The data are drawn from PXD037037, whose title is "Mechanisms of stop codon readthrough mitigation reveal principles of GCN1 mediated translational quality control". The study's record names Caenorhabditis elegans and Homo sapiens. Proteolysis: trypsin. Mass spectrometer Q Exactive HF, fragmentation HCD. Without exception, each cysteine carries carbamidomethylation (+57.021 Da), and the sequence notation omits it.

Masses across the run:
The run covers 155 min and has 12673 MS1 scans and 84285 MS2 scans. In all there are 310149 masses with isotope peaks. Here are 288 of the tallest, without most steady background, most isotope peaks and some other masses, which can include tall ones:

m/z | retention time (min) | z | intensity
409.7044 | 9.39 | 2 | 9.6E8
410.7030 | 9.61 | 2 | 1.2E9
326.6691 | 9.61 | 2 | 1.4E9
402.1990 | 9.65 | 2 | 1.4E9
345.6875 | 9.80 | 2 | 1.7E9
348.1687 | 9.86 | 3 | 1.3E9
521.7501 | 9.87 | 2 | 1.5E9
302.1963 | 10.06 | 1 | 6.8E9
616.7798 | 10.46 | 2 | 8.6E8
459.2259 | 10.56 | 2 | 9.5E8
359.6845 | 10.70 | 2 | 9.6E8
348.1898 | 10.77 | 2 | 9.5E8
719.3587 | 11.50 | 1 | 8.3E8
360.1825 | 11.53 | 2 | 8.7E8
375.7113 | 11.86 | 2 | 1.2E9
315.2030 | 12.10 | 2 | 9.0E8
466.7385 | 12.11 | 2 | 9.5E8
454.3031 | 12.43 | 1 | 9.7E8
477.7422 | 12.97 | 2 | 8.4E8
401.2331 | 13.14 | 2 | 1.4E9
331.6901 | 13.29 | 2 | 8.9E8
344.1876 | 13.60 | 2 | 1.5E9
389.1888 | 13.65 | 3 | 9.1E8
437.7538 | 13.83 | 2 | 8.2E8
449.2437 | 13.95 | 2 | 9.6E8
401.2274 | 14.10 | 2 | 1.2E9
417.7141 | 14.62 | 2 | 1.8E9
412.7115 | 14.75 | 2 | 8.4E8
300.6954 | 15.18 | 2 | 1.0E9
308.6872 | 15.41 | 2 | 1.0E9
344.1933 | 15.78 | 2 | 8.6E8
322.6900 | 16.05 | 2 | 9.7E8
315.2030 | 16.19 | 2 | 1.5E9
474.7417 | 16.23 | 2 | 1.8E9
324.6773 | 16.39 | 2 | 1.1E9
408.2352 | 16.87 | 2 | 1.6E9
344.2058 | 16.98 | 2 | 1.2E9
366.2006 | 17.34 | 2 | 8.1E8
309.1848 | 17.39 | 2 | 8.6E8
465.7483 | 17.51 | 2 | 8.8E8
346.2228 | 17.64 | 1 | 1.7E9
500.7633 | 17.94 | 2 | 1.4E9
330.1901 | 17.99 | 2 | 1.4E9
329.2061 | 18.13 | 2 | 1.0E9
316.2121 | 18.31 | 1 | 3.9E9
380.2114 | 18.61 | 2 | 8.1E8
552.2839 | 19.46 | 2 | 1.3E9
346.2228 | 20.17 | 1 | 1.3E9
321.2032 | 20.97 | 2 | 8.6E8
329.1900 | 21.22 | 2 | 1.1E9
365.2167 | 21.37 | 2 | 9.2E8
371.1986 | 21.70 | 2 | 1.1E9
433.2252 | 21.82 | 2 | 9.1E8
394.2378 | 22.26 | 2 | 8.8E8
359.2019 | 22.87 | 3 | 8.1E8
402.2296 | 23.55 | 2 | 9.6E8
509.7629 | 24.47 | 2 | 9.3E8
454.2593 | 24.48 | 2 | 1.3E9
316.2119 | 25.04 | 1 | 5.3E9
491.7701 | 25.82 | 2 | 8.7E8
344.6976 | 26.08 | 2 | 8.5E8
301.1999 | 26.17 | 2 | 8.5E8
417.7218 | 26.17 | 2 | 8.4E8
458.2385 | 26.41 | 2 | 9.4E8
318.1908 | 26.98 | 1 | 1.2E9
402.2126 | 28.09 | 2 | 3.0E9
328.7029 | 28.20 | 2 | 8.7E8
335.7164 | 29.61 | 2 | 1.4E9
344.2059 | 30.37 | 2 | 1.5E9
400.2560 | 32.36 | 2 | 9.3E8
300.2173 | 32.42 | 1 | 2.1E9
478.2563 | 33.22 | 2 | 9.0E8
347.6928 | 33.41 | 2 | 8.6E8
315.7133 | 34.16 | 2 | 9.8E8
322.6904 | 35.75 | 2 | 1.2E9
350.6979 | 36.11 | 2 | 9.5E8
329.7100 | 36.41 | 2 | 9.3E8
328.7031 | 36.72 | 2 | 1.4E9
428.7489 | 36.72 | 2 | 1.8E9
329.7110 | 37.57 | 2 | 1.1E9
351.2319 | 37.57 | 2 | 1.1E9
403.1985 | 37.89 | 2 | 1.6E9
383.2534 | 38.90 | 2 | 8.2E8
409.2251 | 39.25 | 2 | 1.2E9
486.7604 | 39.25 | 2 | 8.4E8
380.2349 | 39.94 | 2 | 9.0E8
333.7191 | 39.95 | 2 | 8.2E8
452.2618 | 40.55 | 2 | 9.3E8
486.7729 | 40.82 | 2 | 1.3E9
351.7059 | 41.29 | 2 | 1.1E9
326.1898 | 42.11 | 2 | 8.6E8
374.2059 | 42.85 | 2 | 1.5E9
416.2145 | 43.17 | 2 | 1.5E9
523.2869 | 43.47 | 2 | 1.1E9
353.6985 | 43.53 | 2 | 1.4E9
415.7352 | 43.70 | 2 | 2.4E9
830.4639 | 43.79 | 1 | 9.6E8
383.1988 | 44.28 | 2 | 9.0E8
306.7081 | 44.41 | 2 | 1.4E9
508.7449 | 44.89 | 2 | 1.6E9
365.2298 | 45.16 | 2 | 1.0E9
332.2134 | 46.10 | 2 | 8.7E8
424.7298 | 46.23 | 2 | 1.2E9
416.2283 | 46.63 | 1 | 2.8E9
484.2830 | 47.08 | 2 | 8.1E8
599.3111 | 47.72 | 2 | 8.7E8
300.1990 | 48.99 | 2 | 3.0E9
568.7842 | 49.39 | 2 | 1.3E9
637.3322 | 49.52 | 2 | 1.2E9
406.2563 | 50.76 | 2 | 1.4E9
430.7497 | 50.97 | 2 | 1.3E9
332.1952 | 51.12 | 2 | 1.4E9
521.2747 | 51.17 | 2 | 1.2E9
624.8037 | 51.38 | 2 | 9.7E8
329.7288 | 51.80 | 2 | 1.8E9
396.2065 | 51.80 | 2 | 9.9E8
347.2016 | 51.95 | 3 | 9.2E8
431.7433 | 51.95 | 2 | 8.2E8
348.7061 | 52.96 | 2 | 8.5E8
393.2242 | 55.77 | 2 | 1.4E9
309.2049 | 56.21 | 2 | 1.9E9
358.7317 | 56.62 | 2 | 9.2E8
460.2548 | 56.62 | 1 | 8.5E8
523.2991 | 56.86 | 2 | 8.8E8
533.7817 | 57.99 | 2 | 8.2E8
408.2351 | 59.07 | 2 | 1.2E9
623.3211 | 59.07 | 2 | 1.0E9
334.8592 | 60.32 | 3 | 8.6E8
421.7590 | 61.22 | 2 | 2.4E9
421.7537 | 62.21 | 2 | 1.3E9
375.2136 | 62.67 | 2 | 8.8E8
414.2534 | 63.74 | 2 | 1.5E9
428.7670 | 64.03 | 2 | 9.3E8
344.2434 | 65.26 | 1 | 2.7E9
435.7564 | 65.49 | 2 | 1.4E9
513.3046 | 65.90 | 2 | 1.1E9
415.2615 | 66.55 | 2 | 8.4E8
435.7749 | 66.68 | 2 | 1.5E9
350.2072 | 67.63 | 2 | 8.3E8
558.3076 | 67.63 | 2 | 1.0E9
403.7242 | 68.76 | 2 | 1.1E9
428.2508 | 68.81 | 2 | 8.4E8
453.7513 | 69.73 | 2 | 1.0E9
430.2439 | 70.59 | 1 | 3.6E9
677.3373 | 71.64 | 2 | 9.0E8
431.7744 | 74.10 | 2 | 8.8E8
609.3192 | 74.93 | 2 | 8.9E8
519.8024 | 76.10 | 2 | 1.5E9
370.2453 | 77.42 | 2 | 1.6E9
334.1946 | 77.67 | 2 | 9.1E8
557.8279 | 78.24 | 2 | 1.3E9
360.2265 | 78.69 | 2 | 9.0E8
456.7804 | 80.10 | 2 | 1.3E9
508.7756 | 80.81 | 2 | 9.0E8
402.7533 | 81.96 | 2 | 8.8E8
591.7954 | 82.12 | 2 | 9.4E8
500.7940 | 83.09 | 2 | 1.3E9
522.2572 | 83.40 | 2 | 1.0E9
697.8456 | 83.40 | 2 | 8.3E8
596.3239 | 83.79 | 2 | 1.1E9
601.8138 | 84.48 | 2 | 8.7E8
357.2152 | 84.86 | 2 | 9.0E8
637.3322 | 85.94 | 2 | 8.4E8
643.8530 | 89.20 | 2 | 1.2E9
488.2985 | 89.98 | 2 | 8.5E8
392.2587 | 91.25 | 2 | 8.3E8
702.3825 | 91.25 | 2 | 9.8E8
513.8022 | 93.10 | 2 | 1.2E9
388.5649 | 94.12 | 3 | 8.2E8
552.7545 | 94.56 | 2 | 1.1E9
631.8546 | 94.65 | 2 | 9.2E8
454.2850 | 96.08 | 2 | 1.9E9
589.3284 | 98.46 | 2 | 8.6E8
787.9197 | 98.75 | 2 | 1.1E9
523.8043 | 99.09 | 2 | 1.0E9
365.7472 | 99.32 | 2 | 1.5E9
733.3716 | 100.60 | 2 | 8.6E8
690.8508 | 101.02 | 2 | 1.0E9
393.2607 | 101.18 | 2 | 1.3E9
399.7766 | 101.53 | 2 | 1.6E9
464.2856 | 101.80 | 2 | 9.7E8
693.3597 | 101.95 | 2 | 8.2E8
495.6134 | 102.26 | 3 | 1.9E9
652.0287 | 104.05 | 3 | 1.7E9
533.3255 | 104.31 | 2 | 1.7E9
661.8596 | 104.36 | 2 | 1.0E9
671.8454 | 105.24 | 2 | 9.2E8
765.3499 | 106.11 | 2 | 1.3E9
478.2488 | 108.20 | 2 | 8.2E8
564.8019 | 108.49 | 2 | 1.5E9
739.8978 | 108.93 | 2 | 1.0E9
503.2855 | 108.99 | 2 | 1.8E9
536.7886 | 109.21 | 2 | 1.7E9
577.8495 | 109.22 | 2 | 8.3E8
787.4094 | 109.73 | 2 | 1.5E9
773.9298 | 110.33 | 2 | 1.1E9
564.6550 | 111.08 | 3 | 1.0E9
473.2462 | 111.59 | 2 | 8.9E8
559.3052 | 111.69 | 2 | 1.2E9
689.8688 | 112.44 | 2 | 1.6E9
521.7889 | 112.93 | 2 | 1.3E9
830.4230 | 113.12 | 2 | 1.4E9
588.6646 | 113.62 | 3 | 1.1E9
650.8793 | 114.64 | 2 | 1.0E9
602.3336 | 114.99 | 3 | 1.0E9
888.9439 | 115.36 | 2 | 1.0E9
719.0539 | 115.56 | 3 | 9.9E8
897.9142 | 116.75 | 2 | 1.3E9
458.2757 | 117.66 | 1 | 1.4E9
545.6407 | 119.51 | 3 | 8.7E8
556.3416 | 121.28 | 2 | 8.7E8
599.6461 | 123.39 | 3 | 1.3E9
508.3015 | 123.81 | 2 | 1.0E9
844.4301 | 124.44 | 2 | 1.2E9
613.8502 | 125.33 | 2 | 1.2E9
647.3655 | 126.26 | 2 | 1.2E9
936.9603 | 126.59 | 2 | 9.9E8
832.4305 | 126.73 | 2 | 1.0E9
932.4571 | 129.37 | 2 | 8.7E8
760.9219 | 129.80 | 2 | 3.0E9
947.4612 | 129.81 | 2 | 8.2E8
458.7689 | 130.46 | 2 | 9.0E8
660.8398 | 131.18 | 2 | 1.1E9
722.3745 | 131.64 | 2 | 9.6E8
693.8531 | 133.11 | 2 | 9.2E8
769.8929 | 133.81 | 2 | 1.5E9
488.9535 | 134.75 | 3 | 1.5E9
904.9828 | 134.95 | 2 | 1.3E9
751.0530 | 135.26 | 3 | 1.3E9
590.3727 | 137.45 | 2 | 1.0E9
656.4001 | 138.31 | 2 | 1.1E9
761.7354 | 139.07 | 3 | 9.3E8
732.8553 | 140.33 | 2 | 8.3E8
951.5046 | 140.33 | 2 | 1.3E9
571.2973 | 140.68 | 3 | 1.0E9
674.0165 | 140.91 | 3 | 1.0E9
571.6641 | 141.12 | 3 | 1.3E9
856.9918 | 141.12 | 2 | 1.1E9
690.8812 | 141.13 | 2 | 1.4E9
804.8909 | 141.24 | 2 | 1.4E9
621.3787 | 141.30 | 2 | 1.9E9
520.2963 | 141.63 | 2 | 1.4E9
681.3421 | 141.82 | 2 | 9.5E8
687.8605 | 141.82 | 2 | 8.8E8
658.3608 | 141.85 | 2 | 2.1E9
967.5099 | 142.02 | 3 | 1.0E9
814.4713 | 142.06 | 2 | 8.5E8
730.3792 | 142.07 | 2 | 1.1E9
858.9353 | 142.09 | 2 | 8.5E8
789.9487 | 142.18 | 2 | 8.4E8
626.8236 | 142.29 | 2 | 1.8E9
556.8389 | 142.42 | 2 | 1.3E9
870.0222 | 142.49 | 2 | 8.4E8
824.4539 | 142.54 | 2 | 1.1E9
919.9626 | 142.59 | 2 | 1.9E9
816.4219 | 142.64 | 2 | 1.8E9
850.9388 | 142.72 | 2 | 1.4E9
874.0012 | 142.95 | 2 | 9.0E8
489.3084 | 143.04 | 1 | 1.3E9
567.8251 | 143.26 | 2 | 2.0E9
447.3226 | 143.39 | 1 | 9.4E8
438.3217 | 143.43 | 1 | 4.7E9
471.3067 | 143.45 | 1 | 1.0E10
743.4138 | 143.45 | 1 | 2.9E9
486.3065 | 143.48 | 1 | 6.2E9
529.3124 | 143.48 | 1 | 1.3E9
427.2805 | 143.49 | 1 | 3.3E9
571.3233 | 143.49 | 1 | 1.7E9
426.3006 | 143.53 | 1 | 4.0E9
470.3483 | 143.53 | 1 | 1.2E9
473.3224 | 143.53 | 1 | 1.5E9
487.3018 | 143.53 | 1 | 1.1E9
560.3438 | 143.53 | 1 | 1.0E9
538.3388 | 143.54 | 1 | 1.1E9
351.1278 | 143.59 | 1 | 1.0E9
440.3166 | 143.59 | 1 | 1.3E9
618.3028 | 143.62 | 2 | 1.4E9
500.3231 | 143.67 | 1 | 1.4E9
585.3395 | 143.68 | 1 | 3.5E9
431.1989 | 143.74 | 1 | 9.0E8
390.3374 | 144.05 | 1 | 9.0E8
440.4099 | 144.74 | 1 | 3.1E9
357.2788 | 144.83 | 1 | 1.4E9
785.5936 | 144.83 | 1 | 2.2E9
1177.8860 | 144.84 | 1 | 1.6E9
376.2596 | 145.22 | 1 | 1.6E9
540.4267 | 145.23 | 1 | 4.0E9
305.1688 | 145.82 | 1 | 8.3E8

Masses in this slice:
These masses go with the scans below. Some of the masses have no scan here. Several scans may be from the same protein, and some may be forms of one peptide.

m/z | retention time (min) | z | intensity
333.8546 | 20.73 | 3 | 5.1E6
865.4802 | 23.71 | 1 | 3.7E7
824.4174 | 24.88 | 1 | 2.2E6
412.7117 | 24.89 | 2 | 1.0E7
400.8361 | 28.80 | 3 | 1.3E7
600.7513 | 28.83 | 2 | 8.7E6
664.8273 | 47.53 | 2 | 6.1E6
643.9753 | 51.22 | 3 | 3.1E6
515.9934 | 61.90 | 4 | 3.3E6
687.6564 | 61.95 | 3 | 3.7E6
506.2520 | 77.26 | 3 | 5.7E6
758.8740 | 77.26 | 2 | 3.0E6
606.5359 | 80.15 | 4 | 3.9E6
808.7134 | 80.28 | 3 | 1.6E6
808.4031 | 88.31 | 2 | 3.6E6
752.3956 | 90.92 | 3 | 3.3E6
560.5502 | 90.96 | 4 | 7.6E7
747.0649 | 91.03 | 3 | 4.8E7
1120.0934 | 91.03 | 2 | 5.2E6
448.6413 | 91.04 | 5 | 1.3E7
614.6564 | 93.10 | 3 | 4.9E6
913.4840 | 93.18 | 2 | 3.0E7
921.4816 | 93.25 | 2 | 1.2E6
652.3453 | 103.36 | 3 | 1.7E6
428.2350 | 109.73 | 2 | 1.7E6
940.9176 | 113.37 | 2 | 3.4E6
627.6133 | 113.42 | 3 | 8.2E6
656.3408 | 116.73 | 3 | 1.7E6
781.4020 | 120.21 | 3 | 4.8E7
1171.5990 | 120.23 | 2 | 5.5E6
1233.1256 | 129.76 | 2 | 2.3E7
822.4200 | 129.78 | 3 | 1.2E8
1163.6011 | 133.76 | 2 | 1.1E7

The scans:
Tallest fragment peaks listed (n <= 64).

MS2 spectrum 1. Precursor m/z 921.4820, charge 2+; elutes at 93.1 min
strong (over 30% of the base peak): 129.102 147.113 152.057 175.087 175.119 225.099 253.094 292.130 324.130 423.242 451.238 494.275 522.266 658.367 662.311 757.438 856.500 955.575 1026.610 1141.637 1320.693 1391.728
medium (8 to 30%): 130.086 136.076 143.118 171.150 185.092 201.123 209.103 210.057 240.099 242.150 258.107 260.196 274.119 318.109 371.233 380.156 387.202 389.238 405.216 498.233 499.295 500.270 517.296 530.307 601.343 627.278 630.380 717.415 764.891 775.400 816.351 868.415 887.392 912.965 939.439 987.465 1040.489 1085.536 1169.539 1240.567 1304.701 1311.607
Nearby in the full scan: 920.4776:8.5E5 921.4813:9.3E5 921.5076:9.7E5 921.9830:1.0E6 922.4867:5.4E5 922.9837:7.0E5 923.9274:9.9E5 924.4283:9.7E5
Interpretation: unknown

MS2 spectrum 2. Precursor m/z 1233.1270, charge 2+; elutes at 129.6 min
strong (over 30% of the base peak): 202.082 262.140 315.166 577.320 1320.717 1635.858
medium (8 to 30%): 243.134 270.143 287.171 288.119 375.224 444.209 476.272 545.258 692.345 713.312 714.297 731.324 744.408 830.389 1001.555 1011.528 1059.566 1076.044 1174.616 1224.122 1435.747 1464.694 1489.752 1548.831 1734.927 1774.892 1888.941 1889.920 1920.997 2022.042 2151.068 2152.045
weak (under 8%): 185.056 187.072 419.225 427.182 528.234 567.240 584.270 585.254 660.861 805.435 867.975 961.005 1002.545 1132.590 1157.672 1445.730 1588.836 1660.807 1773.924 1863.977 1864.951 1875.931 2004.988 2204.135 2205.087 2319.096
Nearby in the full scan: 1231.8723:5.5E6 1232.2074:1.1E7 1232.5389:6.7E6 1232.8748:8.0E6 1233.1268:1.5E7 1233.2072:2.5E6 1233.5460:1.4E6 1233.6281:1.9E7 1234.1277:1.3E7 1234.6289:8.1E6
Interpretation: SNIETGEVSLDYRPVIDTTLDK (confidence 0.99)
Source protein: Succinate dehydrogenase [ubiquinone] flavoprotein subunit, mitochondrial (sdha-1, Q09508)
Ions assigned: 202.082: b2; 1320.717: y11; 315.166: b3; 1635.858: y14; 577.320: y5; 262.140: y2; 1920.997: y17; 1888.941: b17; 1734.927: y15; 375.224: y3; 2022.042: y18; 1011.528: y18^2+; 444.209: b4; 731.324: b7; 692.345: y6; 1435.747: y12; 1001.555: y9; 476.272: y4; 1076.044: y19^2+; 1464.694: b13; 545.258: b5; 287.171: a3; 713.312: b7-H2O; 1224.122: prec-H2O^2+; 243.134: int IE; 2151.068: y19; 830.389: b8; 1548.831: y13; 288.119: int ETG; 714.297: b7-NH3; 584.270: b6-H2O; 1132.590: y20^2+; 427.182: b4-NH3; 528.234: b5-NH3; 187.072: int GE; 1773.924: b16; 867.975: y15^2+; 805.435: y7; 961.005: y17^2+; 1863.977: y16; 585.254: b6-NH3; 660.861: y11^2+; 1660.807: b15; 2204.135: b20; 185.056: b2-NH3

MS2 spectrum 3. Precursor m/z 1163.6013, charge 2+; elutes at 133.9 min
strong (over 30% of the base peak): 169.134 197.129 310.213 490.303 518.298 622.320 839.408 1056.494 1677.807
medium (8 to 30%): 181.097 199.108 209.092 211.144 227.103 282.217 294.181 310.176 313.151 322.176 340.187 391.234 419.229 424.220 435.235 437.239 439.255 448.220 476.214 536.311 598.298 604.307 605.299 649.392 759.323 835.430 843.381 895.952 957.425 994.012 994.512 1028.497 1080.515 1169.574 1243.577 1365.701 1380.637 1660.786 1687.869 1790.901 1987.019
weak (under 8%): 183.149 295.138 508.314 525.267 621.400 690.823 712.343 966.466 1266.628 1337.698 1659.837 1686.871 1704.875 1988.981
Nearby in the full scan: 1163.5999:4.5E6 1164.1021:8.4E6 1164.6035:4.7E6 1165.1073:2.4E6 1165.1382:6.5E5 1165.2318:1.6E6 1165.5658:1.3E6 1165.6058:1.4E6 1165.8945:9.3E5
Interpretation: EPIPVIPTVHYNMGGVPTNYK (confidence 0.99)
Source protein: Succinate dehydrogenase [ubiquinone] flavoprotein subunit, mitochondrial (sdha-1, Q09508)
Ions assigned: 622.320: y5; 1677.807: y15; 197.129: int PV; 169.134: int PV-CO; 310.213: int IPV; 518.298: b5-H2O; 839.408: y15^2+; 994.512: y18^2+ isotope; 1380.637: y12; 1987.019: y18; 199.108: a2; 227.103: b2; 1243.577: y11; 994.012: y18^2+; 424.220: y3; 419.229: b4-H2O; 1080.515: y10; 313.151: int PTN; 1660.786: y15-NH3; 536.311: b5; 209.092: b2-H2O; 340.187: b3; 835.430: y8; 605.299: y5-NH3; 1790.901: y16; 310.176: y2; 322.176: b3-H2O; 476.214: int PTNY; 649.392: b6; 895.952: y16^2+; 604.307: y5-H2O; 437.239: b4; 1687.869: b16-H2O isotope; 435.235: int PTVH; 598.298: int PTVHY; 211.144: int PI; 1686.871: b16-H2O; 966.466: y9; 621.400: a6; 295.138: int PTN-H2O; 1704.875: b16; 508.314: a5; 690.823: y12^2+; 183.149: int PI-CO; 712.343: int PTVHYN; 525.267: y4

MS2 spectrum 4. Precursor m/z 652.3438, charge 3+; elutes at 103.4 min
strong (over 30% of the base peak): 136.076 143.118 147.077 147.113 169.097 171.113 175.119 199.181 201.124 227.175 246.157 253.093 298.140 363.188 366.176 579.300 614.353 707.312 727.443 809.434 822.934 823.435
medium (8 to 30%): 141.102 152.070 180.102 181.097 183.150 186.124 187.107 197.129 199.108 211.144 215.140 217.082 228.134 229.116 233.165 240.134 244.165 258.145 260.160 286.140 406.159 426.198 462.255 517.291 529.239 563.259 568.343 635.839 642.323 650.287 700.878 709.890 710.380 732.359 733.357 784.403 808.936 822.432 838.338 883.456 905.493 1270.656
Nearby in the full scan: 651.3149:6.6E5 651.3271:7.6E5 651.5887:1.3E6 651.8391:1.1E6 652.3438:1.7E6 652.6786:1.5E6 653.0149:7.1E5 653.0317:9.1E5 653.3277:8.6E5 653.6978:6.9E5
Interpretation: DHIYLQLHHLPAEQLQ (confidence 0.99)
Source protein: Succinate dehydrogenase [ubiquinone] flavoprotein subunit, mitochondrial (sdha-1, Q09508)
Ions assigned: 136.076: imm Y; 253.093: b2; 147.077: y1; 366.176: b3; 579.300: b9^2+; 298.140: int PAE; 260.160: y2; 635.839: b10^2+; 426.198: int PAEQ; 784.403: b13^2+; 883.456: b7; 1270.656: b10; 642.323: b5; 529.239: b4

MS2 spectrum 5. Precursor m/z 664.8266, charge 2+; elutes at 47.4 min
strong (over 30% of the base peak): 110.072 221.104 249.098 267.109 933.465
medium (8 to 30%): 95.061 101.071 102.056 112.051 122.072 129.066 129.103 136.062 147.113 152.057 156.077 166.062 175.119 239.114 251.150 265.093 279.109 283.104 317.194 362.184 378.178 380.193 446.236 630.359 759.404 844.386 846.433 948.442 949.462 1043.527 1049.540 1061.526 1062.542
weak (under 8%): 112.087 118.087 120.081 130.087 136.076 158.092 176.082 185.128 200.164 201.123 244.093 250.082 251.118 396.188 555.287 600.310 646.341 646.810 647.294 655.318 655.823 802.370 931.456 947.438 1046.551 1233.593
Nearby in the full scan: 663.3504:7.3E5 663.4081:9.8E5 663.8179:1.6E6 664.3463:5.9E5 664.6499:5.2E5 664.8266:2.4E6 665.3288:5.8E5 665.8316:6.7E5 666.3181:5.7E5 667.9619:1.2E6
Interpretation: none found

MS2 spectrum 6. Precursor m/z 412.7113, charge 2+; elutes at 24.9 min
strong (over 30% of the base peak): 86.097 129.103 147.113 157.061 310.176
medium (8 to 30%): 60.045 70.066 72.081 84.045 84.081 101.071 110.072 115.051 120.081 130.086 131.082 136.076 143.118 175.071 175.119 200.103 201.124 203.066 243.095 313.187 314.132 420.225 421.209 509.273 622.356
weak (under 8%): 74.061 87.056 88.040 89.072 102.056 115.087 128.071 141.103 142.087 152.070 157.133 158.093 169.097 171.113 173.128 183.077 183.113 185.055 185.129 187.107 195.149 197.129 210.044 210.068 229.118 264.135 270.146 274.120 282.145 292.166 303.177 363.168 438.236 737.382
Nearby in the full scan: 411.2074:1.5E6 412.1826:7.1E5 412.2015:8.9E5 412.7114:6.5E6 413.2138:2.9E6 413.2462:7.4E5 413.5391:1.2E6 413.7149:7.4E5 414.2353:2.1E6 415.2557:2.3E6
Interpretation: SDIAQYK (confidence 0.99)
Source protein: Succinate dehydrogenase [ubiquinone] flavoprotein subunit, mitochondrial (sdha-1, Q09508)
Ions assigned: 86.097: imm L/I; 129.103: y1-H2O; 147.113: y1; 310.176: y2; 509.273: y4; 175.071: a2; 84.081: imm K-NH3; 60.045: a1; 203.066: b2; 200.103: int AQ; 130.086: y1-NH3; 136.076: imm Y; 101.071: imm Q; 622.356: y5; 201.124: int DI-CO; 421.209: y3-NH3; 313.187: int IAQ; 84.045: imm Q-NH3; 420.225: y3-H2O; 438.236: y3; 88.040: imm D; 185.129: int IA; 229.118: int DI; 157.133: int IA-CO; 737.382: y6; 292.166: y2-H2O; 185.055: b2-H2O; 363.168: int AQY

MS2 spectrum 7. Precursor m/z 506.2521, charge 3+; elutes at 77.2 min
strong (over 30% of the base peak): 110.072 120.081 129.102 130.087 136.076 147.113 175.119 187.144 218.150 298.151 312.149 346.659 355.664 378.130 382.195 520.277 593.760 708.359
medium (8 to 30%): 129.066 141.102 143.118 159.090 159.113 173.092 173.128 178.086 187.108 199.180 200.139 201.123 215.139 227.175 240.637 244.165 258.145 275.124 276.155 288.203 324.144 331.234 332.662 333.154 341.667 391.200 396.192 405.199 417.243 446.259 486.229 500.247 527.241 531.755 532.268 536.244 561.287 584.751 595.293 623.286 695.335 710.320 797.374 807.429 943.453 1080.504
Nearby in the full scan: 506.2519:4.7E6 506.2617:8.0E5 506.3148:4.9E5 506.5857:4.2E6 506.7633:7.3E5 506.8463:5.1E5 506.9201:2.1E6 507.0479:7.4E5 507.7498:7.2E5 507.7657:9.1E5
Interpretation: DVRDHSVFDDLAK (confidence 0.99)
Source protein: Cysteine--tRNA ligase, cytoplasmic (cars-1, O76618)
Ions assigned: 120.081: imm F; 147.113: y1; 129.102: y1-H2O; 110.072: imm H; 130.087: y1-NH3; 355.664: b6^2+; 346.659: b6-H2O^2+; 312.149: b5^2+; 593.760: b10^2+; 708.359: y6; 378.130: int FDD; 218.150: y2; 584.751: b10-H2O^2+; 536.244: b9^2+; 623.286: b5; 187.108: a2; 486.229: b4; 331.234: y3; 201.123: y2-NH3; 405.199: b7^2+; 710.320: b6; 527.241: b9-H2O^2+; 200.139: y2-H2O; 561.287: y5; 595.293: a5; 396.192: b7-H2O^2+; 446.259: y4; 807.429: y7; 500.247: prec-H2O^3+

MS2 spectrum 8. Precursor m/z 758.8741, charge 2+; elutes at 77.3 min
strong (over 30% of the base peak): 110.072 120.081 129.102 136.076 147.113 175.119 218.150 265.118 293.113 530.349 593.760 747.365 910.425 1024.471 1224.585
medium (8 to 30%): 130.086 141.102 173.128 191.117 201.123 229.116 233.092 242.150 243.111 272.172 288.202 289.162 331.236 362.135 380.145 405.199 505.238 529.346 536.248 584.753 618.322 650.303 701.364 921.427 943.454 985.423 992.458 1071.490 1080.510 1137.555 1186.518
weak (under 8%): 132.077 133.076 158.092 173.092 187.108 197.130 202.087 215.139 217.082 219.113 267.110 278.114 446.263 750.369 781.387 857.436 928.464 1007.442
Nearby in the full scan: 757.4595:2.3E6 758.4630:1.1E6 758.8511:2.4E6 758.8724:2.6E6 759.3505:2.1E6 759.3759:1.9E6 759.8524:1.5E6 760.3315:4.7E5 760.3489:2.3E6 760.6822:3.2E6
The same neutral mass as scan 7, at another charge and at about the same time. The peaks in common include scan 7's b7^2+, b9^2+, b10^2+, y1, y2, y3 and y4.
Interpretation: DVRDHSVFDDLAK (confidence 0.98)
Source protein: Cysteine--tRNA ligase, cytoplasmic (cars-1, O76618)
Ions assigned: 593.760: b10^2+; 147.113: y1; 129.102: y1-H2O; 110.072: imm H; 120.081: imm F; 218.150: y2; 536.248: b9^2+; 130.086: y1-NH3; 1186.518: b10; 701.364: y12^2+; 201.123: y2-NH3; 1071.490: b9; 650.303: b11^2+; 331.236: y3; 405.199: b7^2+; 584.753: b10-H2O^2+; 187.108: a2; 446.263: y4; 750.369: prec-NH3^2+

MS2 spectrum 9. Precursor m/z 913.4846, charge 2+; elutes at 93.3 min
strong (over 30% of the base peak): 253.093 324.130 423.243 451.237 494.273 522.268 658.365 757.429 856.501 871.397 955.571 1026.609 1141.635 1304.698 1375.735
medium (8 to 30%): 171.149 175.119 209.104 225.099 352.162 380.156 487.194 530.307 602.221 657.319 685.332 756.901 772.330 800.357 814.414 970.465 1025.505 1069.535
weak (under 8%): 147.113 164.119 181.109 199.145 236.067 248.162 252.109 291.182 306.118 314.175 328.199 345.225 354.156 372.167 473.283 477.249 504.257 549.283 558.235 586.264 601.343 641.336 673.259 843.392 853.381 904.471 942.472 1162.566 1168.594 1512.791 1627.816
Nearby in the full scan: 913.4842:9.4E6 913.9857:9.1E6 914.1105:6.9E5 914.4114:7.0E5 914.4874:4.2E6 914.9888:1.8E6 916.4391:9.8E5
Interpretation: VVDHAYDAVVVGAGGAGLR (confidence 0.99)
Source protein: Succinate dehydrogenase [ubiquinone] flavoprotein subunit, mitochondrial (sdha-1, Q09508)
Ions assigned: 1304.698: y14; 1375.735: y15; 1026.609: y12; 522.268: b5; 1141.635: y13; 856.501: y10; 658.365: y8; 757.429: y9; 253.093: int DH; 955.571: y11; 324.130: int DHA; 494.273: a5; 871.397: b8; 225.099: int DH-CO; 800.357: b7; 209.104: int HA; 175.119: y1; 970.465: b9; 685.332: b6; 756.901: y16^2+; 171.149: a2; 530.307: y6; 487.194: int DHAY; 1069.535: b10; 352.162: int VDH; 814.414: y17^2+; 601.343: y7; 181.109: int HA-CO; 641.336: y8-NH3; 199.145: b2; 1627.816: y17; 504.257: b5-H2O; 904.471: prec-H2O^2+; 1512.791: y16; 372.167: int HAY; 942.472: a9; 328.199: y3-NH3; 1168.594: b11; 345.225: y3; 314.175: b3; 473.283: y5; 853.381: b8-H2O

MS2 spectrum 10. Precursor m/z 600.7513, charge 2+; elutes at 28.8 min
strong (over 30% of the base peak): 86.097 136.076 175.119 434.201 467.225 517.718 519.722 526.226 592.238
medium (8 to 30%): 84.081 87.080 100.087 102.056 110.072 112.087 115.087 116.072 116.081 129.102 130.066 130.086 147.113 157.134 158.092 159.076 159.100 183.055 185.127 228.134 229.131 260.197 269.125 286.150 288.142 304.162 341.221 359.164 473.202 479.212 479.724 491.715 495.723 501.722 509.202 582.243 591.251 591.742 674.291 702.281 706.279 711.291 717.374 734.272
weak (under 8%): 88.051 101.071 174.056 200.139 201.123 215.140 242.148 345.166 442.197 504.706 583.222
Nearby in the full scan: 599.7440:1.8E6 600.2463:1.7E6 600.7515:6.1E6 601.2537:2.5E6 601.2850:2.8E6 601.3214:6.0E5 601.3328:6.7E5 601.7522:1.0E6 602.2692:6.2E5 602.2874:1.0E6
Interpretation: W[Dioxidation]DREDYER (confidence 0.90)
Source protein: Large ribosomal subunit protein uL16 (rpl-10L, Q09533)
Ions assigned: 175.119: y1; 434.201: y6^2+; 467.225: y3; 136.076: imm Y; 592.238: prec-NH3^2+; 591.742: prec-H2O^2+; 706.279: a5; 491.715: y7^2+; 112.087: imm R-NH3; 286.150: y2-H2O; 158.092: y1-NH3; 304.162: y2; 102.056: imm E; 734.272: b5; 711.291: y5

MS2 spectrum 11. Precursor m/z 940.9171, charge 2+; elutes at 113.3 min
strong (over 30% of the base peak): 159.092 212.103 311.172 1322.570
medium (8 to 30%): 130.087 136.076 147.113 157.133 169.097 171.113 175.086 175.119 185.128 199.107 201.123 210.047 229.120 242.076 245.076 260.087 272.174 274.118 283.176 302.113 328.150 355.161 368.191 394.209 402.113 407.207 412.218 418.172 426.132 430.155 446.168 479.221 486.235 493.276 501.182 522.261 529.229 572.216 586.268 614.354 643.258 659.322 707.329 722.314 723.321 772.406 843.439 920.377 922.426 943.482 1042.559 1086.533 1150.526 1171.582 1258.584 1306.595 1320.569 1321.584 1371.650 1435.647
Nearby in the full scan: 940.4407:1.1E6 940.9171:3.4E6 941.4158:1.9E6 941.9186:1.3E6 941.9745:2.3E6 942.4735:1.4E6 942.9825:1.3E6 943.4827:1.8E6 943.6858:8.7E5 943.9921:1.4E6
Interpretation: GSDWLGDQDAIHYM[Oxidation]TR (confidence 0.90)
Source protein: Succinate dehydrogenase [ubiquinone] flavoprotein subunit, mitochondrial (sdha-1, Q09508)
Ions assigned: 159.092: imm W; 1322.570: y11; 1258.584: y11-CH4SO; 418.172: a4; 175.119: y1; 723.321: y5; 136.076: imm Y; 1086.533: y9-CH4SO; 1150.526: y9; 446.168: b4; 260.087: b3; 1435.647: y12; 242.076: b3-H2O; 843.439: y7-CH4SO; 659.322: y5-CH4SO; 586.268: y4; 430.155: int DQDA; 772.406: y6-CH4SO

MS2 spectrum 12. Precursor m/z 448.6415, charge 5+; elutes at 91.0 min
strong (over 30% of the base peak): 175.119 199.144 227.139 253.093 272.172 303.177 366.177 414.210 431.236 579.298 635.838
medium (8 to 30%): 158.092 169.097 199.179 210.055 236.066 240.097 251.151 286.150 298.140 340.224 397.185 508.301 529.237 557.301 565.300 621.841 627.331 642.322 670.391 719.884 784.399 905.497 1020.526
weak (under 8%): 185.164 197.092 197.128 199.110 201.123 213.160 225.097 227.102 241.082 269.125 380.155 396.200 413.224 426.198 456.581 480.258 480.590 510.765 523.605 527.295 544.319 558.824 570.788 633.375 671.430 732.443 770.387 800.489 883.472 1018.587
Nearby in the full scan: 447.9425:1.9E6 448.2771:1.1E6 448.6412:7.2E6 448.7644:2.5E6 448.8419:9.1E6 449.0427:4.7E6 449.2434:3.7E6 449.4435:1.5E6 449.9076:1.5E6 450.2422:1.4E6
Against scan 4, this peptide measures about 284.16 Da heavier. Shared peaks include scan 4's b2, b3, b4, b5, b7, b9^2+, b10^2+ and b13^2+. Shifted by that mass: scan 4's y1 to 431.236 (y3 here), y2 to 544.319 (y4 here).
Interpretation: DHIYLQLHHLPAEQLQQR (confidence 0.99)
Source protein: Succinate dehydrogenase [ubiquinone] flavoprotein subunit, mitochondrial (sdha-1, Q09508)
Ions assigned: 253.093: b2; 414.210: y3-NH3; 303.177: y2; 431.236: y3; 579.298: b9^2+; 635.838: b10^2+; 366.177: b3; 175.119: y1; 286.150: y2-NH3; 719.884: b12^2+; 298.140: int PAE; 169.097: int PA; 529.237: b4; 642.322: b5; 1020.526: b8; 784.399: b13^2+; 251.151: int HI; 158.092: y1-NH3; 627.331: b10-NH3^2+; 770.387: b6; 456.581: b11^3+; 413.224: y3-H2O; 544.319: y4; 426.198: int PAEQ; 527.295: y4-NH3; 480.590: b12^3+ isotope; 510.765: b8^2+; 883.472: b7; 480.258: b12^3+; 570.788: b9-NH3^2+; 225.097: a2

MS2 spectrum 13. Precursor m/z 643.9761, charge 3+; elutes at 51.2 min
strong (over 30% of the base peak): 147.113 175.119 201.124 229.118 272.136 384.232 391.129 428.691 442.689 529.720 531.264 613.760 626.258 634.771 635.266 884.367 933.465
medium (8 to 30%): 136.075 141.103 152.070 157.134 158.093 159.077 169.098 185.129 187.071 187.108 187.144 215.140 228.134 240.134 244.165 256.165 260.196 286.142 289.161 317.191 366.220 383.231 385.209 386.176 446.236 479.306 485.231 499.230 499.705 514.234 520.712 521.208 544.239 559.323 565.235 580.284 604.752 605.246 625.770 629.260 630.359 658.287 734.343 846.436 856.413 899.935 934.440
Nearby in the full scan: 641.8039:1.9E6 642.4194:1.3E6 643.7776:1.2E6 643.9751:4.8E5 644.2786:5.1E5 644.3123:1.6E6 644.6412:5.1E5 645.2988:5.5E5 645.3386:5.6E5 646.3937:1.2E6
Interpretation: MSNEREHLSSEALEAAR (confidence 0.99)
Source protein: Large ribosomal subunit protein uL16 (rpl-10L, Q09533)
Ions assigned: 175.119: y1; 933.465: y9; 884.367: b7; 442.689: b7^2+; 899.935: y16^2+; 630.359: y6; 385.209: int ALEA; 846.436: y8; 158.093: y1-NH3; 856.413: y15^2+; 559.323: y5; 317.191: y3; 446.236: y4; 499.230: b8^2+

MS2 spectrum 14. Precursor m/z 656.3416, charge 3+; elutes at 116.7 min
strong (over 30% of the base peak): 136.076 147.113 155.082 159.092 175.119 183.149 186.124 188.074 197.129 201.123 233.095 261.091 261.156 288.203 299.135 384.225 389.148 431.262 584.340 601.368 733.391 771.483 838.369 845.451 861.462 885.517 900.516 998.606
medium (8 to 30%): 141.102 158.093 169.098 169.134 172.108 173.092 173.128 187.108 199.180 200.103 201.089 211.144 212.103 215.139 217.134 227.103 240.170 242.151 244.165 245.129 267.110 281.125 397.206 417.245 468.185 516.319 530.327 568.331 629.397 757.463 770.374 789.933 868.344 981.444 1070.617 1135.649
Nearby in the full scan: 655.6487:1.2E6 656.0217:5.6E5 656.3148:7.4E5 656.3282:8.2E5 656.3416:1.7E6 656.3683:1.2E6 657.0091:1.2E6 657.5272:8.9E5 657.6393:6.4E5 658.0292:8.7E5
Interpretation: MEQLSNEHIQQLVELR (confidence 0.99)
Source protein: Succinate dehydrogenase assembly factor 3 (CELE_F25H9.7, P91989)
Ions assigned: 175.119: y1; 233.095: a2; 885.517: y7; 288.203: y2; 733.391: y12^2+; 998.606: y8; 261.091: b2; 845.451: y14-NH3^2+; 389.148: b3; 757.463: y6; 516.319: y4; 417.245: y3; 629.397: y5; 468.185: int SNEH; 1135.649: y9; 568.331: y9^2+; 789.933: y13^2+; 158.093: y1-NH3

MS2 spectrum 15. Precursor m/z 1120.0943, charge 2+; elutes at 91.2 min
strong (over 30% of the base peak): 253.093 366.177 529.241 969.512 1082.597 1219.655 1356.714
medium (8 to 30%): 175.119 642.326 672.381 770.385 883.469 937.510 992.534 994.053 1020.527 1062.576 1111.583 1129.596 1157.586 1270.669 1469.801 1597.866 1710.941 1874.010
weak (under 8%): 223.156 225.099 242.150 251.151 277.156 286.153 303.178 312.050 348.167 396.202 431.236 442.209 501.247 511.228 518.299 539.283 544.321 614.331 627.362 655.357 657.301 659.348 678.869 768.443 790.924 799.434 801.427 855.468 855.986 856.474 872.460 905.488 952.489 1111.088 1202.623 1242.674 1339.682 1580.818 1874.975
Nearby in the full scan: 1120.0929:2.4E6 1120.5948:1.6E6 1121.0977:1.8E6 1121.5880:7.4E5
The same neutral mass as scan 12, in a different charge state and at about the same time. The peaks in common include scan 12's b5, b6, b7, b8, y1, y2, y3 and y4.
Interpretation: DHIYLQLHHLPAEQLQQR (confidence 0.99)
Source protein: Succinate dehydrogenase [ubiquinone] flavoprotein subunit, mitochondrial (sdha-1, Q09508)
Ions assigned: 969.512: y8; 366.177: b3; 253.093: b2; 1219.655: y10; 1356.714: y11; 1082.597: y9; 529.241: b4; 770.385: b6; 642.326: b5; 1157.586: b9; 1469.801: y12; 883.469: b7; 1270.669: b10; 1597.866: y13; 1062.576: y17^2+; 1020.527: b8; 175.119: y1; 937.510: y15^2+; 672.381: y5; 1111.583: prec-NH3^2+; 1129.596: a9; 994.053: y16^2+; 992.534: a8; 1874.010: y15; 1710.941: y14; 952.489: y8-NH3; 655.357: y5-NH3; 1111.088: prec-H2O^2+; 1202.623: y10-NH3; 251.151: int HI; 431.236: y3; 614.331: a5; 225.099: a2; 303.178: y2; 348.167: b3-H2O; 1242.674: a10; 223.156: int HI-CO; 501.247: a4; 544.321: y4; 799.434: y13^2+; 511.228: b4-H2O; 277.156: int IY; 801.427: y6; 242.150: int LQ; 872.460: y7; 790.924: y13-NH3^2+; 1339.682: y11-NH3; 286.153: y2-NH3; 539.283: int PAEQL; 518.299: int IYLQ

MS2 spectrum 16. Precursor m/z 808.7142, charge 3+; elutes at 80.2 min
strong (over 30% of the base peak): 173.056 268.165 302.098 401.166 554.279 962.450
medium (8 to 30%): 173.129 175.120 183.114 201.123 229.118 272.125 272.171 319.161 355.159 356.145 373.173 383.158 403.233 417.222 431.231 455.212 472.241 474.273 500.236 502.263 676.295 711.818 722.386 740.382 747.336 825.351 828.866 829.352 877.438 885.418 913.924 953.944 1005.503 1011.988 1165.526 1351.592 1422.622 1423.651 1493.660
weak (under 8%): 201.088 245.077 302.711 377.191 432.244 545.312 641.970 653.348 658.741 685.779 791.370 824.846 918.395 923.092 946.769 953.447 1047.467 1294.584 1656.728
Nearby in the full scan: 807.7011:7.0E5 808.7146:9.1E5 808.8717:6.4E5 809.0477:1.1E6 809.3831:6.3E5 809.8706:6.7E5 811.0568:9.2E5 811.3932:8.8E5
Interpretation: GDEVVPGLYAAGECGAHSVHGANR at M+1 (confidence 0.99)
Source protein: Succinate dehydrogenase [ubiquinone] flavoprotein subunit, mitochondrial (sdha-1, Q09508)
Ions assigned: 962.450: y19^2+; 302.098: b3; 401.166: b4; 268.165: int PGL; 173.056: b2; 554.279: y5; 1351.592: y13; 1422.622: y14; 229.118: int EV; 747.336: y15^2+; 828.866: y16^2+; 417.222: y4; 373.173: a4; 711.818: y14^2+; 740.382: y7; 877.438: y8; 472.241: a5; 502.263: int PGLYA; 201.123: int EV-CO; 676.295: y13^2+; 1493.660: y15; 175.120: y1; 500.236: b5; 1165.526: y11; 1005.503: y10; 913.924: y18^2+; 953.944: y19-NH3^2+; 383.158: b4-H2O; 1011.988: y20^2+; 431.231: int PGLY; 885.418: y17^2+; 653.348: y6; 953.447: y19-H2O^2+; 245.077: int DE; 1656.728: y16; 1294.584: y12

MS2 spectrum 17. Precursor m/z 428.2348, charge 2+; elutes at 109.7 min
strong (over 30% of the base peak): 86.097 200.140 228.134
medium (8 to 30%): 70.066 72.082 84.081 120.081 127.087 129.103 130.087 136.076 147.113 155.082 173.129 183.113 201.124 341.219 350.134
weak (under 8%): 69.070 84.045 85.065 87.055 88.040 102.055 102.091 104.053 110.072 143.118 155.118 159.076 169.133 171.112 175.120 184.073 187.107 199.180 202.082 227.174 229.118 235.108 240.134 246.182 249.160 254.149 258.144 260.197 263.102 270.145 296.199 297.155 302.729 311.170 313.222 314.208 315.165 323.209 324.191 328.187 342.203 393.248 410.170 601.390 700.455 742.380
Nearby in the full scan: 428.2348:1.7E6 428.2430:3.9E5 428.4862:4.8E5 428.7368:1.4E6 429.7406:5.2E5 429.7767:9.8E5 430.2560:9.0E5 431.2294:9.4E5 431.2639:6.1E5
Interpretation: ISFDFVK (confidence 0.95)
Source protein: RRM domain-containing protein (melo-1, Q9U202)
Ions assigned: 86.097: imm L/I; 201.124: b2; 147.113: y1; 120.081: imm F; 129.103: y1-H2O; 72.082: imm V; 84.081: imm K-NH3; 130.087: y1-NH3; 350.134: int SFD; 183.113: b2-H2O; 173.129: a2; 246.182: y2; 742.380: y6; 410.170: int FDF; 393.248: y3; 88.040: imm D

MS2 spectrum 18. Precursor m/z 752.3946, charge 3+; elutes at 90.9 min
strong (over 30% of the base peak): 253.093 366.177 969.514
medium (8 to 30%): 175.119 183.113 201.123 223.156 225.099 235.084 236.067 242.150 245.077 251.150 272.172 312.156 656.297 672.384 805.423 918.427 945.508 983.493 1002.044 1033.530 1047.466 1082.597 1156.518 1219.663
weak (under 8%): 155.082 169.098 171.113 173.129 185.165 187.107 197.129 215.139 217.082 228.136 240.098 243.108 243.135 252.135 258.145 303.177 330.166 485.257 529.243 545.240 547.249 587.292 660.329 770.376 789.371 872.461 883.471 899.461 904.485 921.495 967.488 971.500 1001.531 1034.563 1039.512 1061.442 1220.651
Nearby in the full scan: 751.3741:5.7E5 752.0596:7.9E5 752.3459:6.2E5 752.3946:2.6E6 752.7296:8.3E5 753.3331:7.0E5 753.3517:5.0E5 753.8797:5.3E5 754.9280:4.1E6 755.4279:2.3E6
Relative to scan 15, this peptide measures about 15.99 Da heavier. Recurring here: scan 15's b7, y1, y2, y5, y7, y8, y9 and y10. Shifted by that mass, divided by the ion's charge: that scan's y15^2+ to 945.508, y16^2+ to 1002.044.
Interpretation: DHIYLQLH[Oxidation]HLPAEQLQQR (confidence 0.60); DHIYLQLHH[Oxidation]LPAEQLQQR (confidence 0.15)
Source protein: Succinate dehydrogenase [ubiquinone] flavoprotein subunit, mitochondrial (sdha-1, Q09508), if the peptide is right
Ions assigned (best match): 253.093: b2; 969.514: y8; 366.177: b3; 175.119: y1; 1082.597: y9; 225.099: a2; 251.150: int HI; 945.508: y15^2+; 1219.663: y10; 223.156: int HI-CO; 235.084: b2-H2O; 242.150: int LQ; 1002.044: y16^2+; 672.384: y5; 169.098: int PA; 529.243: b4; 485.257: y8^2+; 770.376: b6; 303.177: y2; 587.292: b9^2+; 872.461: y7; 883.471: b7

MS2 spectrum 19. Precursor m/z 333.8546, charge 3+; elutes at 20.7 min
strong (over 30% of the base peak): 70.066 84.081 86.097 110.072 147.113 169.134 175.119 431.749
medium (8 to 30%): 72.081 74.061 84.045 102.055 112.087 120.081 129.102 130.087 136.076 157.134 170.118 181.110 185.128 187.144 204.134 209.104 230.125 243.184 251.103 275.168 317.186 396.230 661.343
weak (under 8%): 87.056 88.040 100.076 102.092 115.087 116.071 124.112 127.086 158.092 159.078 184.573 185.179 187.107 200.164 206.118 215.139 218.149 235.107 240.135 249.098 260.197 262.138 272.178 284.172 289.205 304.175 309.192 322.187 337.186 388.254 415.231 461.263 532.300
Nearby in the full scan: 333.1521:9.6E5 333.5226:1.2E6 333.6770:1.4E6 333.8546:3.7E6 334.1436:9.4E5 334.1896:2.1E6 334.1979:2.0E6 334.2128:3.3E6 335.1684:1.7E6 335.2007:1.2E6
Interpretation: HAIEAFRR (confidence 0.99)
Source protein: Large ribosomal subunit protein uL16 (rpl-10L, Q09533)
Ions assigned: 110.072: imm H; 86.097: imm L/I; 175.119: y1; 431.749: y7^2+; 275.168: y4^2+; 120.081: imm F; 102.055: imm E; 209.104: b2; 84.045: imm E-H2O; 396.230: y6^2+; 181.110: a2; 112.087: imm R-NH3; 661.343: y5-NH3; 532.300: y4-NH3; 304.175: b3-H2O; 461.263: y3-NH3; 158.092: y1-NH3; 322.187: b3

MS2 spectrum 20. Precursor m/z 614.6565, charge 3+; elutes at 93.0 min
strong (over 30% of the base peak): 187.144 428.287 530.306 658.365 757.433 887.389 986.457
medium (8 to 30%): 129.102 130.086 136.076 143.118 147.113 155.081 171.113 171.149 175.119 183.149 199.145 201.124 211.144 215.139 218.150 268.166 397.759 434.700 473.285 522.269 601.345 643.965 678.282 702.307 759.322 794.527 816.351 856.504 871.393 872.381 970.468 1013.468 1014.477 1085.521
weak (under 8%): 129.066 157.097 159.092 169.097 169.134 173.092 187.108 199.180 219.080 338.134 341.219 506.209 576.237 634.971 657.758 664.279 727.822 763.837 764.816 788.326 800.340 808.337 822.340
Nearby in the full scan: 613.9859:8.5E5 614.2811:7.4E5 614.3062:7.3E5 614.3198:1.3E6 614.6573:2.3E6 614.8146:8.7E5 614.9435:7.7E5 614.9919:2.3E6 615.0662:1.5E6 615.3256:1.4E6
Interpretation: VVDH[Oxidation]AYDAVVVGAGGAGLR (confidence 0.35)
Source protein: Succinate dehydrogenase [ubiquinone] flavoprotein subunit, mitochondrial (sdha-1, Q09508), if the peptide is right
Ions assigned: 658.365: y8; 530.306: y6; 887.389: b8; 986.457: b9; 757.433: y9; 129.102: int VG-CO; 175.119: y1; 601.345: y7; 136.076: imm Y; 171.149: a2; 473.285: y5; 1085.521: b10; 816.351: b7; 199.145: b2; 171.113: int AV; 856.504: y10; 143.118: int AV-CO; 157.097: int VG; 129.066: int GA

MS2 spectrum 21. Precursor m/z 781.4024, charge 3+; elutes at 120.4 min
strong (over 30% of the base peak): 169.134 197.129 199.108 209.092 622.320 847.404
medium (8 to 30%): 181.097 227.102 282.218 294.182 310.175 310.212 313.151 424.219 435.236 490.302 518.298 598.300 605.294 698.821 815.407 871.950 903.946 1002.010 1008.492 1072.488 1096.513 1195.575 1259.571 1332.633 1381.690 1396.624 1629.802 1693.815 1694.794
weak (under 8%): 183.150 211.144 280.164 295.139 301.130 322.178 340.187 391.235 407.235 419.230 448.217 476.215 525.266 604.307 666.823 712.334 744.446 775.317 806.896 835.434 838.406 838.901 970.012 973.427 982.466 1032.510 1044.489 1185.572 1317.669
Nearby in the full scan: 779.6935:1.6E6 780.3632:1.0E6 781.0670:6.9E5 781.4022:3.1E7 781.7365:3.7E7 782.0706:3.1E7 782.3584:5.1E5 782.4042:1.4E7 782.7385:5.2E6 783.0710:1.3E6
Against scan 3, the neutral mass is about 16.00 Da heavier. The peaks in common include scan 3's b2, b3, y2, y3, y4, y5 and y8. Moved by the same mass, divided by the ion's charge: that scan's y9 to 982.466, y10 to 1096.513, y11 to 1259.571, y12 to 1396.624, y12^2+ to 698.821.
Interpretation: EPIPVIPTVHYNM[Oxidation]GGVPTNYK (confidence 0.99)
Source protein: Succinate dehydrogenase [ubiquinone] flavoprotein subunit, mitochondrial (sdha-1, Q09508)
Ions assigned: 197.129: int PV; 169.134: int PV-CO; 622.320: y5; 847.404: y15^2+; 209.092: b2-H2O; 199.108: a2; 310.212: int IPV; 815.407: y15-CH4SO^2+; 227.102: b2; 903.946: y16^2+; 313.151: int PTN; 424.219: y3; 435.236: int PTVH; 310.175: y2; 518.298: b5-H2O; 698.821: y12^2+; 1259.571: y11; 871.950: y16-CH4SO^2+; 1008.492: b19-NH3^2+; 1693.815: y15; 1002.010: y18^2+; 605.294: y5-NH3; 1396.624: y12; 1629.802: y15-CH4SO; 598.300: int PTVHY; 1096.513: y10; 1332.633: y12-CH4SO; 1195.575: y11-CH4SO; 1032.510: y10-CH4SO; 476.215: int PTNY; 604.307: y5-H2O; 183.150: int PI-CO; 838.901: y15-H2O^2+ isotope; 835.434: y8; 419.230: b4-H2O; 970.012: y18-CH4SO^2+; 322.178: b3-H2O; 211.144: int PI; 666.823: y12-CH4SO^2+; 295.139: int PTN-H2O; 525.266: y4; 340.187: b3; 838.406: y15-H2O^2+; 301.130: int HY; 982.466: y9

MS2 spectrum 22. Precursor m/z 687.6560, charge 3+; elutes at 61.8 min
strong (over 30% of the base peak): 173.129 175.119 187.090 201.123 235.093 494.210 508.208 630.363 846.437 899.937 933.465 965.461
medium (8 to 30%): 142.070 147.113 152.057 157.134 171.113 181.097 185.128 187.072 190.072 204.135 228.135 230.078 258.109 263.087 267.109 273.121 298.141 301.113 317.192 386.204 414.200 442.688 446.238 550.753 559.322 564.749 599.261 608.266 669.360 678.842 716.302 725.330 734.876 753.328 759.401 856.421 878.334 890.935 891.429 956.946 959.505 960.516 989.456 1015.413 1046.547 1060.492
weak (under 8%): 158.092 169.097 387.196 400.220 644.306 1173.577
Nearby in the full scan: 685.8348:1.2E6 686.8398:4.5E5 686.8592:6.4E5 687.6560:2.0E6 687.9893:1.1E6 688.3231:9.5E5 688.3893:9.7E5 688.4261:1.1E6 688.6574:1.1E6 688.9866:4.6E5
Against scan 13, this peptide measures about 131.04 Da heavier. The peaks in common include scan 13's y3, y4, y5, y6, y8, y9, y15^2+ and y16^2+. Moved by the same mass, divided by the ion's charge: scan 13's b7 to 1015.413 (b8 here), b7^2+ to 508.208 (b8^2+ here), b8^2+ to 564.749 (b9^2+ here).
Interpretation: MMSNEREHLSSEALEAAR (confidence 0.99)
Source protein: Large ribosomal subunit protein uL16 (rpl-10L, Q09533)
Ions assigned: 899.937: y16^2+; 933.465: y9; 965.461: y17^2+; 235.093: a2; 846.437: y8; 508.208: b8^2+; 175.119: y1; 201.123: int LS; 630.363: y6; 173.129: int LS-CO; 1015.413: b8; 317.192: y3; 559.322: y5; 1046.547: y10; 446.238: y4; 263.087: b2; 856.421: y15^2+; 759.401: y7; 185.128: int AL; 891.429: y16-NH3^2+; 716.302: b12^2+; 564.749: b9^2+; 608.266: b10^2+; 267.109: int EH; 890.935: y16-H2O^2+; 956.946: y17-NH3^2+; 734.876: y13^2+; 157.134: int AL-CO; 599.261: b10-H2O^2+; 158.092: y1-NH3

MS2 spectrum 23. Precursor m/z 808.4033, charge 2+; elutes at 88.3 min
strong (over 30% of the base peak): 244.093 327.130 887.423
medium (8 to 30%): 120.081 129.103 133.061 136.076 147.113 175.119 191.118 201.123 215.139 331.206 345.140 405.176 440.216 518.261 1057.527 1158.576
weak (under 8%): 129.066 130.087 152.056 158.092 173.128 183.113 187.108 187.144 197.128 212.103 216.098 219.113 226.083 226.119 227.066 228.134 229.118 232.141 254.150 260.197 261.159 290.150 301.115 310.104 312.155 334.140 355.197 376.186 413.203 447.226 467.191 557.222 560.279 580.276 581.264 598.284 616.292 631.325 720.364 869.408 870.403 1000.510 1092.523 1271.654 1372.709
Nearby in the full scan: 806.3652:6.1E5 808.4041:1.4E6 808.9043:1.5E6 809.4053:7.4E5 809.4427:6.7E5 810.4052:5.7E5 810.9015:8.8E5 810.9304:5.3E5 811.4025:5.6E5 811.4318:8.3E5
Interpretation: DQTLTGIPTENDVGR (confidence 0.99)
Source protein: Dystroglycan 1 (dgn-1, Q22629)
Ions assigned: 887.423: y8; 327.130: b3-H2O; 244.093: b2; 1158.576: y11; 345.140: b3; 1057.527: y10; 331.206: y3; 175.119: y1; 215.139: int TL; 440.216: b4-H2O; 598.284: b6-H2O; 187.144: int TL-CO; 227.066: b2-NH3; 560.279: y5; 1271.654: y12; 232.141: y2; 870.403: y8-NH3; 1000.510: y9; 1372.709: y13; 616.292: b6; 869.408: y8-H2O; 557.222: int PTEND; 158.092: y1-NH3; 197.128: int TL-H2O; 216.098: a2; 226.083: b2-H2O

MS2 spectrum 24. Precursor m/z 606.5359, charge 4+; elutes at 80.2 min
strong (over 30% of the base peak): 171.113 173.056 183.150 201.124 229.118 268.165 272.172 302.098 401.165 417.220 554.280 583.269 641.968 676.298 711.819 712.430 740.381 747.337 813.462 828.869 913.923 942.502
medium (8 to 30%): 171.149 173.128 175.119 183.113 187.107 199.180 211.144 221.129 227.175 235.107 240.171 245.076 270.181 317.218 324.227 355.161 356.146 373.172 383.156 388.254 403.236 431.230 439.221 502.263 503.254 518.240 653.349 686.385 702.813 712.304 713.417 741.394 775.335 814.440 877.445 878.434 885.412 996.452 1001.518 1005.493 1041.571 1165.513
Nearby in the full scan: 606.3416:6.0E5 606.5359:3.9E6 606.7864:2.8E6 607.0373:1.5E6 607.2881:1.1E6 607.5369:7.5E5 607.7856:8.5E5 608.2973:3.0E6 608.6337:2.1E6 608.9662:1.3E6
Interpretation: GDEVVPGLYAAGECGAHSVHGANR (confidence 0.99)
Source protein: Succinate dehydrogenase [ubiquinone] flavoprotein subunit, mitochondrial (sdha-1, Q09508)
Ions assigned: 302.098: b3; 747.337: y15^2+; 711.819: y14^2+; 268.165: int PGL; 173.056: b2; 828.869: y16^2+; 676.298: y13^2+; 554.280: y5; 740.381: y7; 401.165: b4; 641.968: y19^3+; 171.113: int GL; 417.220: y4; 229.118: int EV; 583.269: y11^2+; 201.124: int EV-CO; 913.923: y18^2+; 175.119: y1; 877.445: y8; 373.172: a4; 653.349: y6; 439.221: y8^2+; 431.230: int PGLY; 1005.493: y10; 503.254: y10^2+; 702.813: y14-H2O^2+; 383.156: b4-H2O; 235.107: int YA; 502.263: int PGLYA; 245.076: int DE; 885.412: y17^2+; 187.107: int SV

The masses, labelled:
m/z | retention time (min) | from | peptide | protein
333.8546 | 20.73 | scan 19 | HAIEAFRR | rpl-10L
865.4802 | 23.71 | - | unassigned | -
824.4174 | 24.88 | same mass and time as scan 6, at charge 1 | SDIAQYK | sdha-1
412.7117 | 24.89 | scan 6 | SDIAQYK | sdha-1
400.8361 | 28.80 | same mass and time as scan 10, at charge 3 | W[Dioxidation]DREDYER | rpl-10L
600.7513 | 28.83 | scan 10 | W[Dioxidation]DREDYER | rpl-10L
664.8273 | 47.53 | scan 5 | unassigned | -
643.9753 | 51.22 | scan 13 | MSNEREHLSSEALEAAR | rpl-10L
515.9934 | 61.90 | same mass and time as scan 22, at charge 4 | MMSNEREHLSSEALEAAR | rpl-10L
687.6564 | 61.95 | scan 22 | MMSNEREHLSSEALEAAR | rpl-10L
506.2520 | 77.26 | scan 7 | DVRDHSVFDDLAK | cars-1
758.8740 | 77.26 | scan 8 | DVRDHSVFDDLAK | cars-1
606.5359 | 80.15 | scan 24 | GDEVVPGLYAAGECGAHSVHGANR | sdha-1
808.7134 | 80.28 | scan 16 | GDEVVPGLYAAGECGAHSVHGANR at M+1 | sdha-1
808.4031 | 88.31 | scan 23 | DQTLTGIPTENDVGR | dgn-1
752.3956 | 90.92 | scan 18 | DHIYLQLH[Oxidation]HLPAEQLQQR (uncertain) | sdha-1, if the peptide is right
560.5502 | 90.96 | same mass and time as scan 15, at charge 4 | DHIYLQLHHLPAEQLQQR | sdha-1
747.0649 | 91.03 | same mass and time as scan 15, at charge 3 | DHIYLQLHHLPAEQLQQR | sdha-1
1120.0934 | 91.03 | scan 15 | DHIYLQLHHLPAEQLQQR | sdha-1
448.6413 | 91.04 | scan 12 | DHIYLQLHHLPAEQLQQR | sdha-1
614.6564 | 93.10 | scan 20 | VVDH[Oxidation]AYDAVVVGAGGAGLR (only a guess) | sdha-1, if the peptide is right
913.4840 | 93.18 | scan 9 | VVDHAYDAVVVGAGGAGLR | sdha-1
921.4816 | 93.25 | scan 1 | unassigned | -
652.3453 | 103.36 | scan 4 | DHIYLQLHHLPAEQLQ | sdha-1
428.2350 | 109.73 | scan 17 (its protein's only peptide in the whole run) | ISFDFVK | melo-1 (rests on one peptide)
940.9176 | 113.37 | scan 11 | GSDWLGDQDAIHYM[Oxidation]TR | sdha-1
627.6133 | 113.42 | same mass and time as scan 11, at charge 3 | GSDWLGDQDAIHYM[Oxidation]TR | sdha-1
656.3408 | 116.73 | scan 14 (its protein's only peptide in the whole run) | MEQLSNEHIQQLVELR | Succinate dehydrogenase assembly factor 3 (P91989) (rests on one peptide)
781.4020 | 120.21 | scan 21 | EPIPVIPTVHYNM[Oxidation]GGVPTNYK | sdha-1
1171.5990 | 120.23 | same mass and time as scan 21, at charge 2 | EPIPVIPTVHYNM[Oxidation]GGVPTNYK | sdha-1
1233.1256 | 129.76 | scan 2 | SNIETGEVSLDYRPVIDTTLDK | sdha-1
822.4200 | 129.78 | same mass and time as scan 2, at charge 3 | SNIETGEVSLDYRPVIDTTLDK | sdha-1
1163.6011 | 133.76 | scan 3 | EPIPVIPTVHYNMGGVPTNYK | sdha-1

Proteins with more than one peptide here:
- Scans 2, 3, 4, 6, 9, 11, 12, 15, 16, 21 and 24: 8 peptides of Succinate dehydrogenase [ubiquinone] flavoprotein subunit, mitochondrial (sdha-1, Q09508). These scans cover residues 31-56, 110-125, 343-360, 379-399, 410-433 and 612-633 of its 646 residues. Scans 18 and 20 may belong here too.
- Scans 10, 13, 19 and 22: 4 peptides of Large ribosomal subunit protein uL16 (rpl-10L, Q09533). These scans cover residues 52-69, 147-154 and 176-183 of its 214 residues.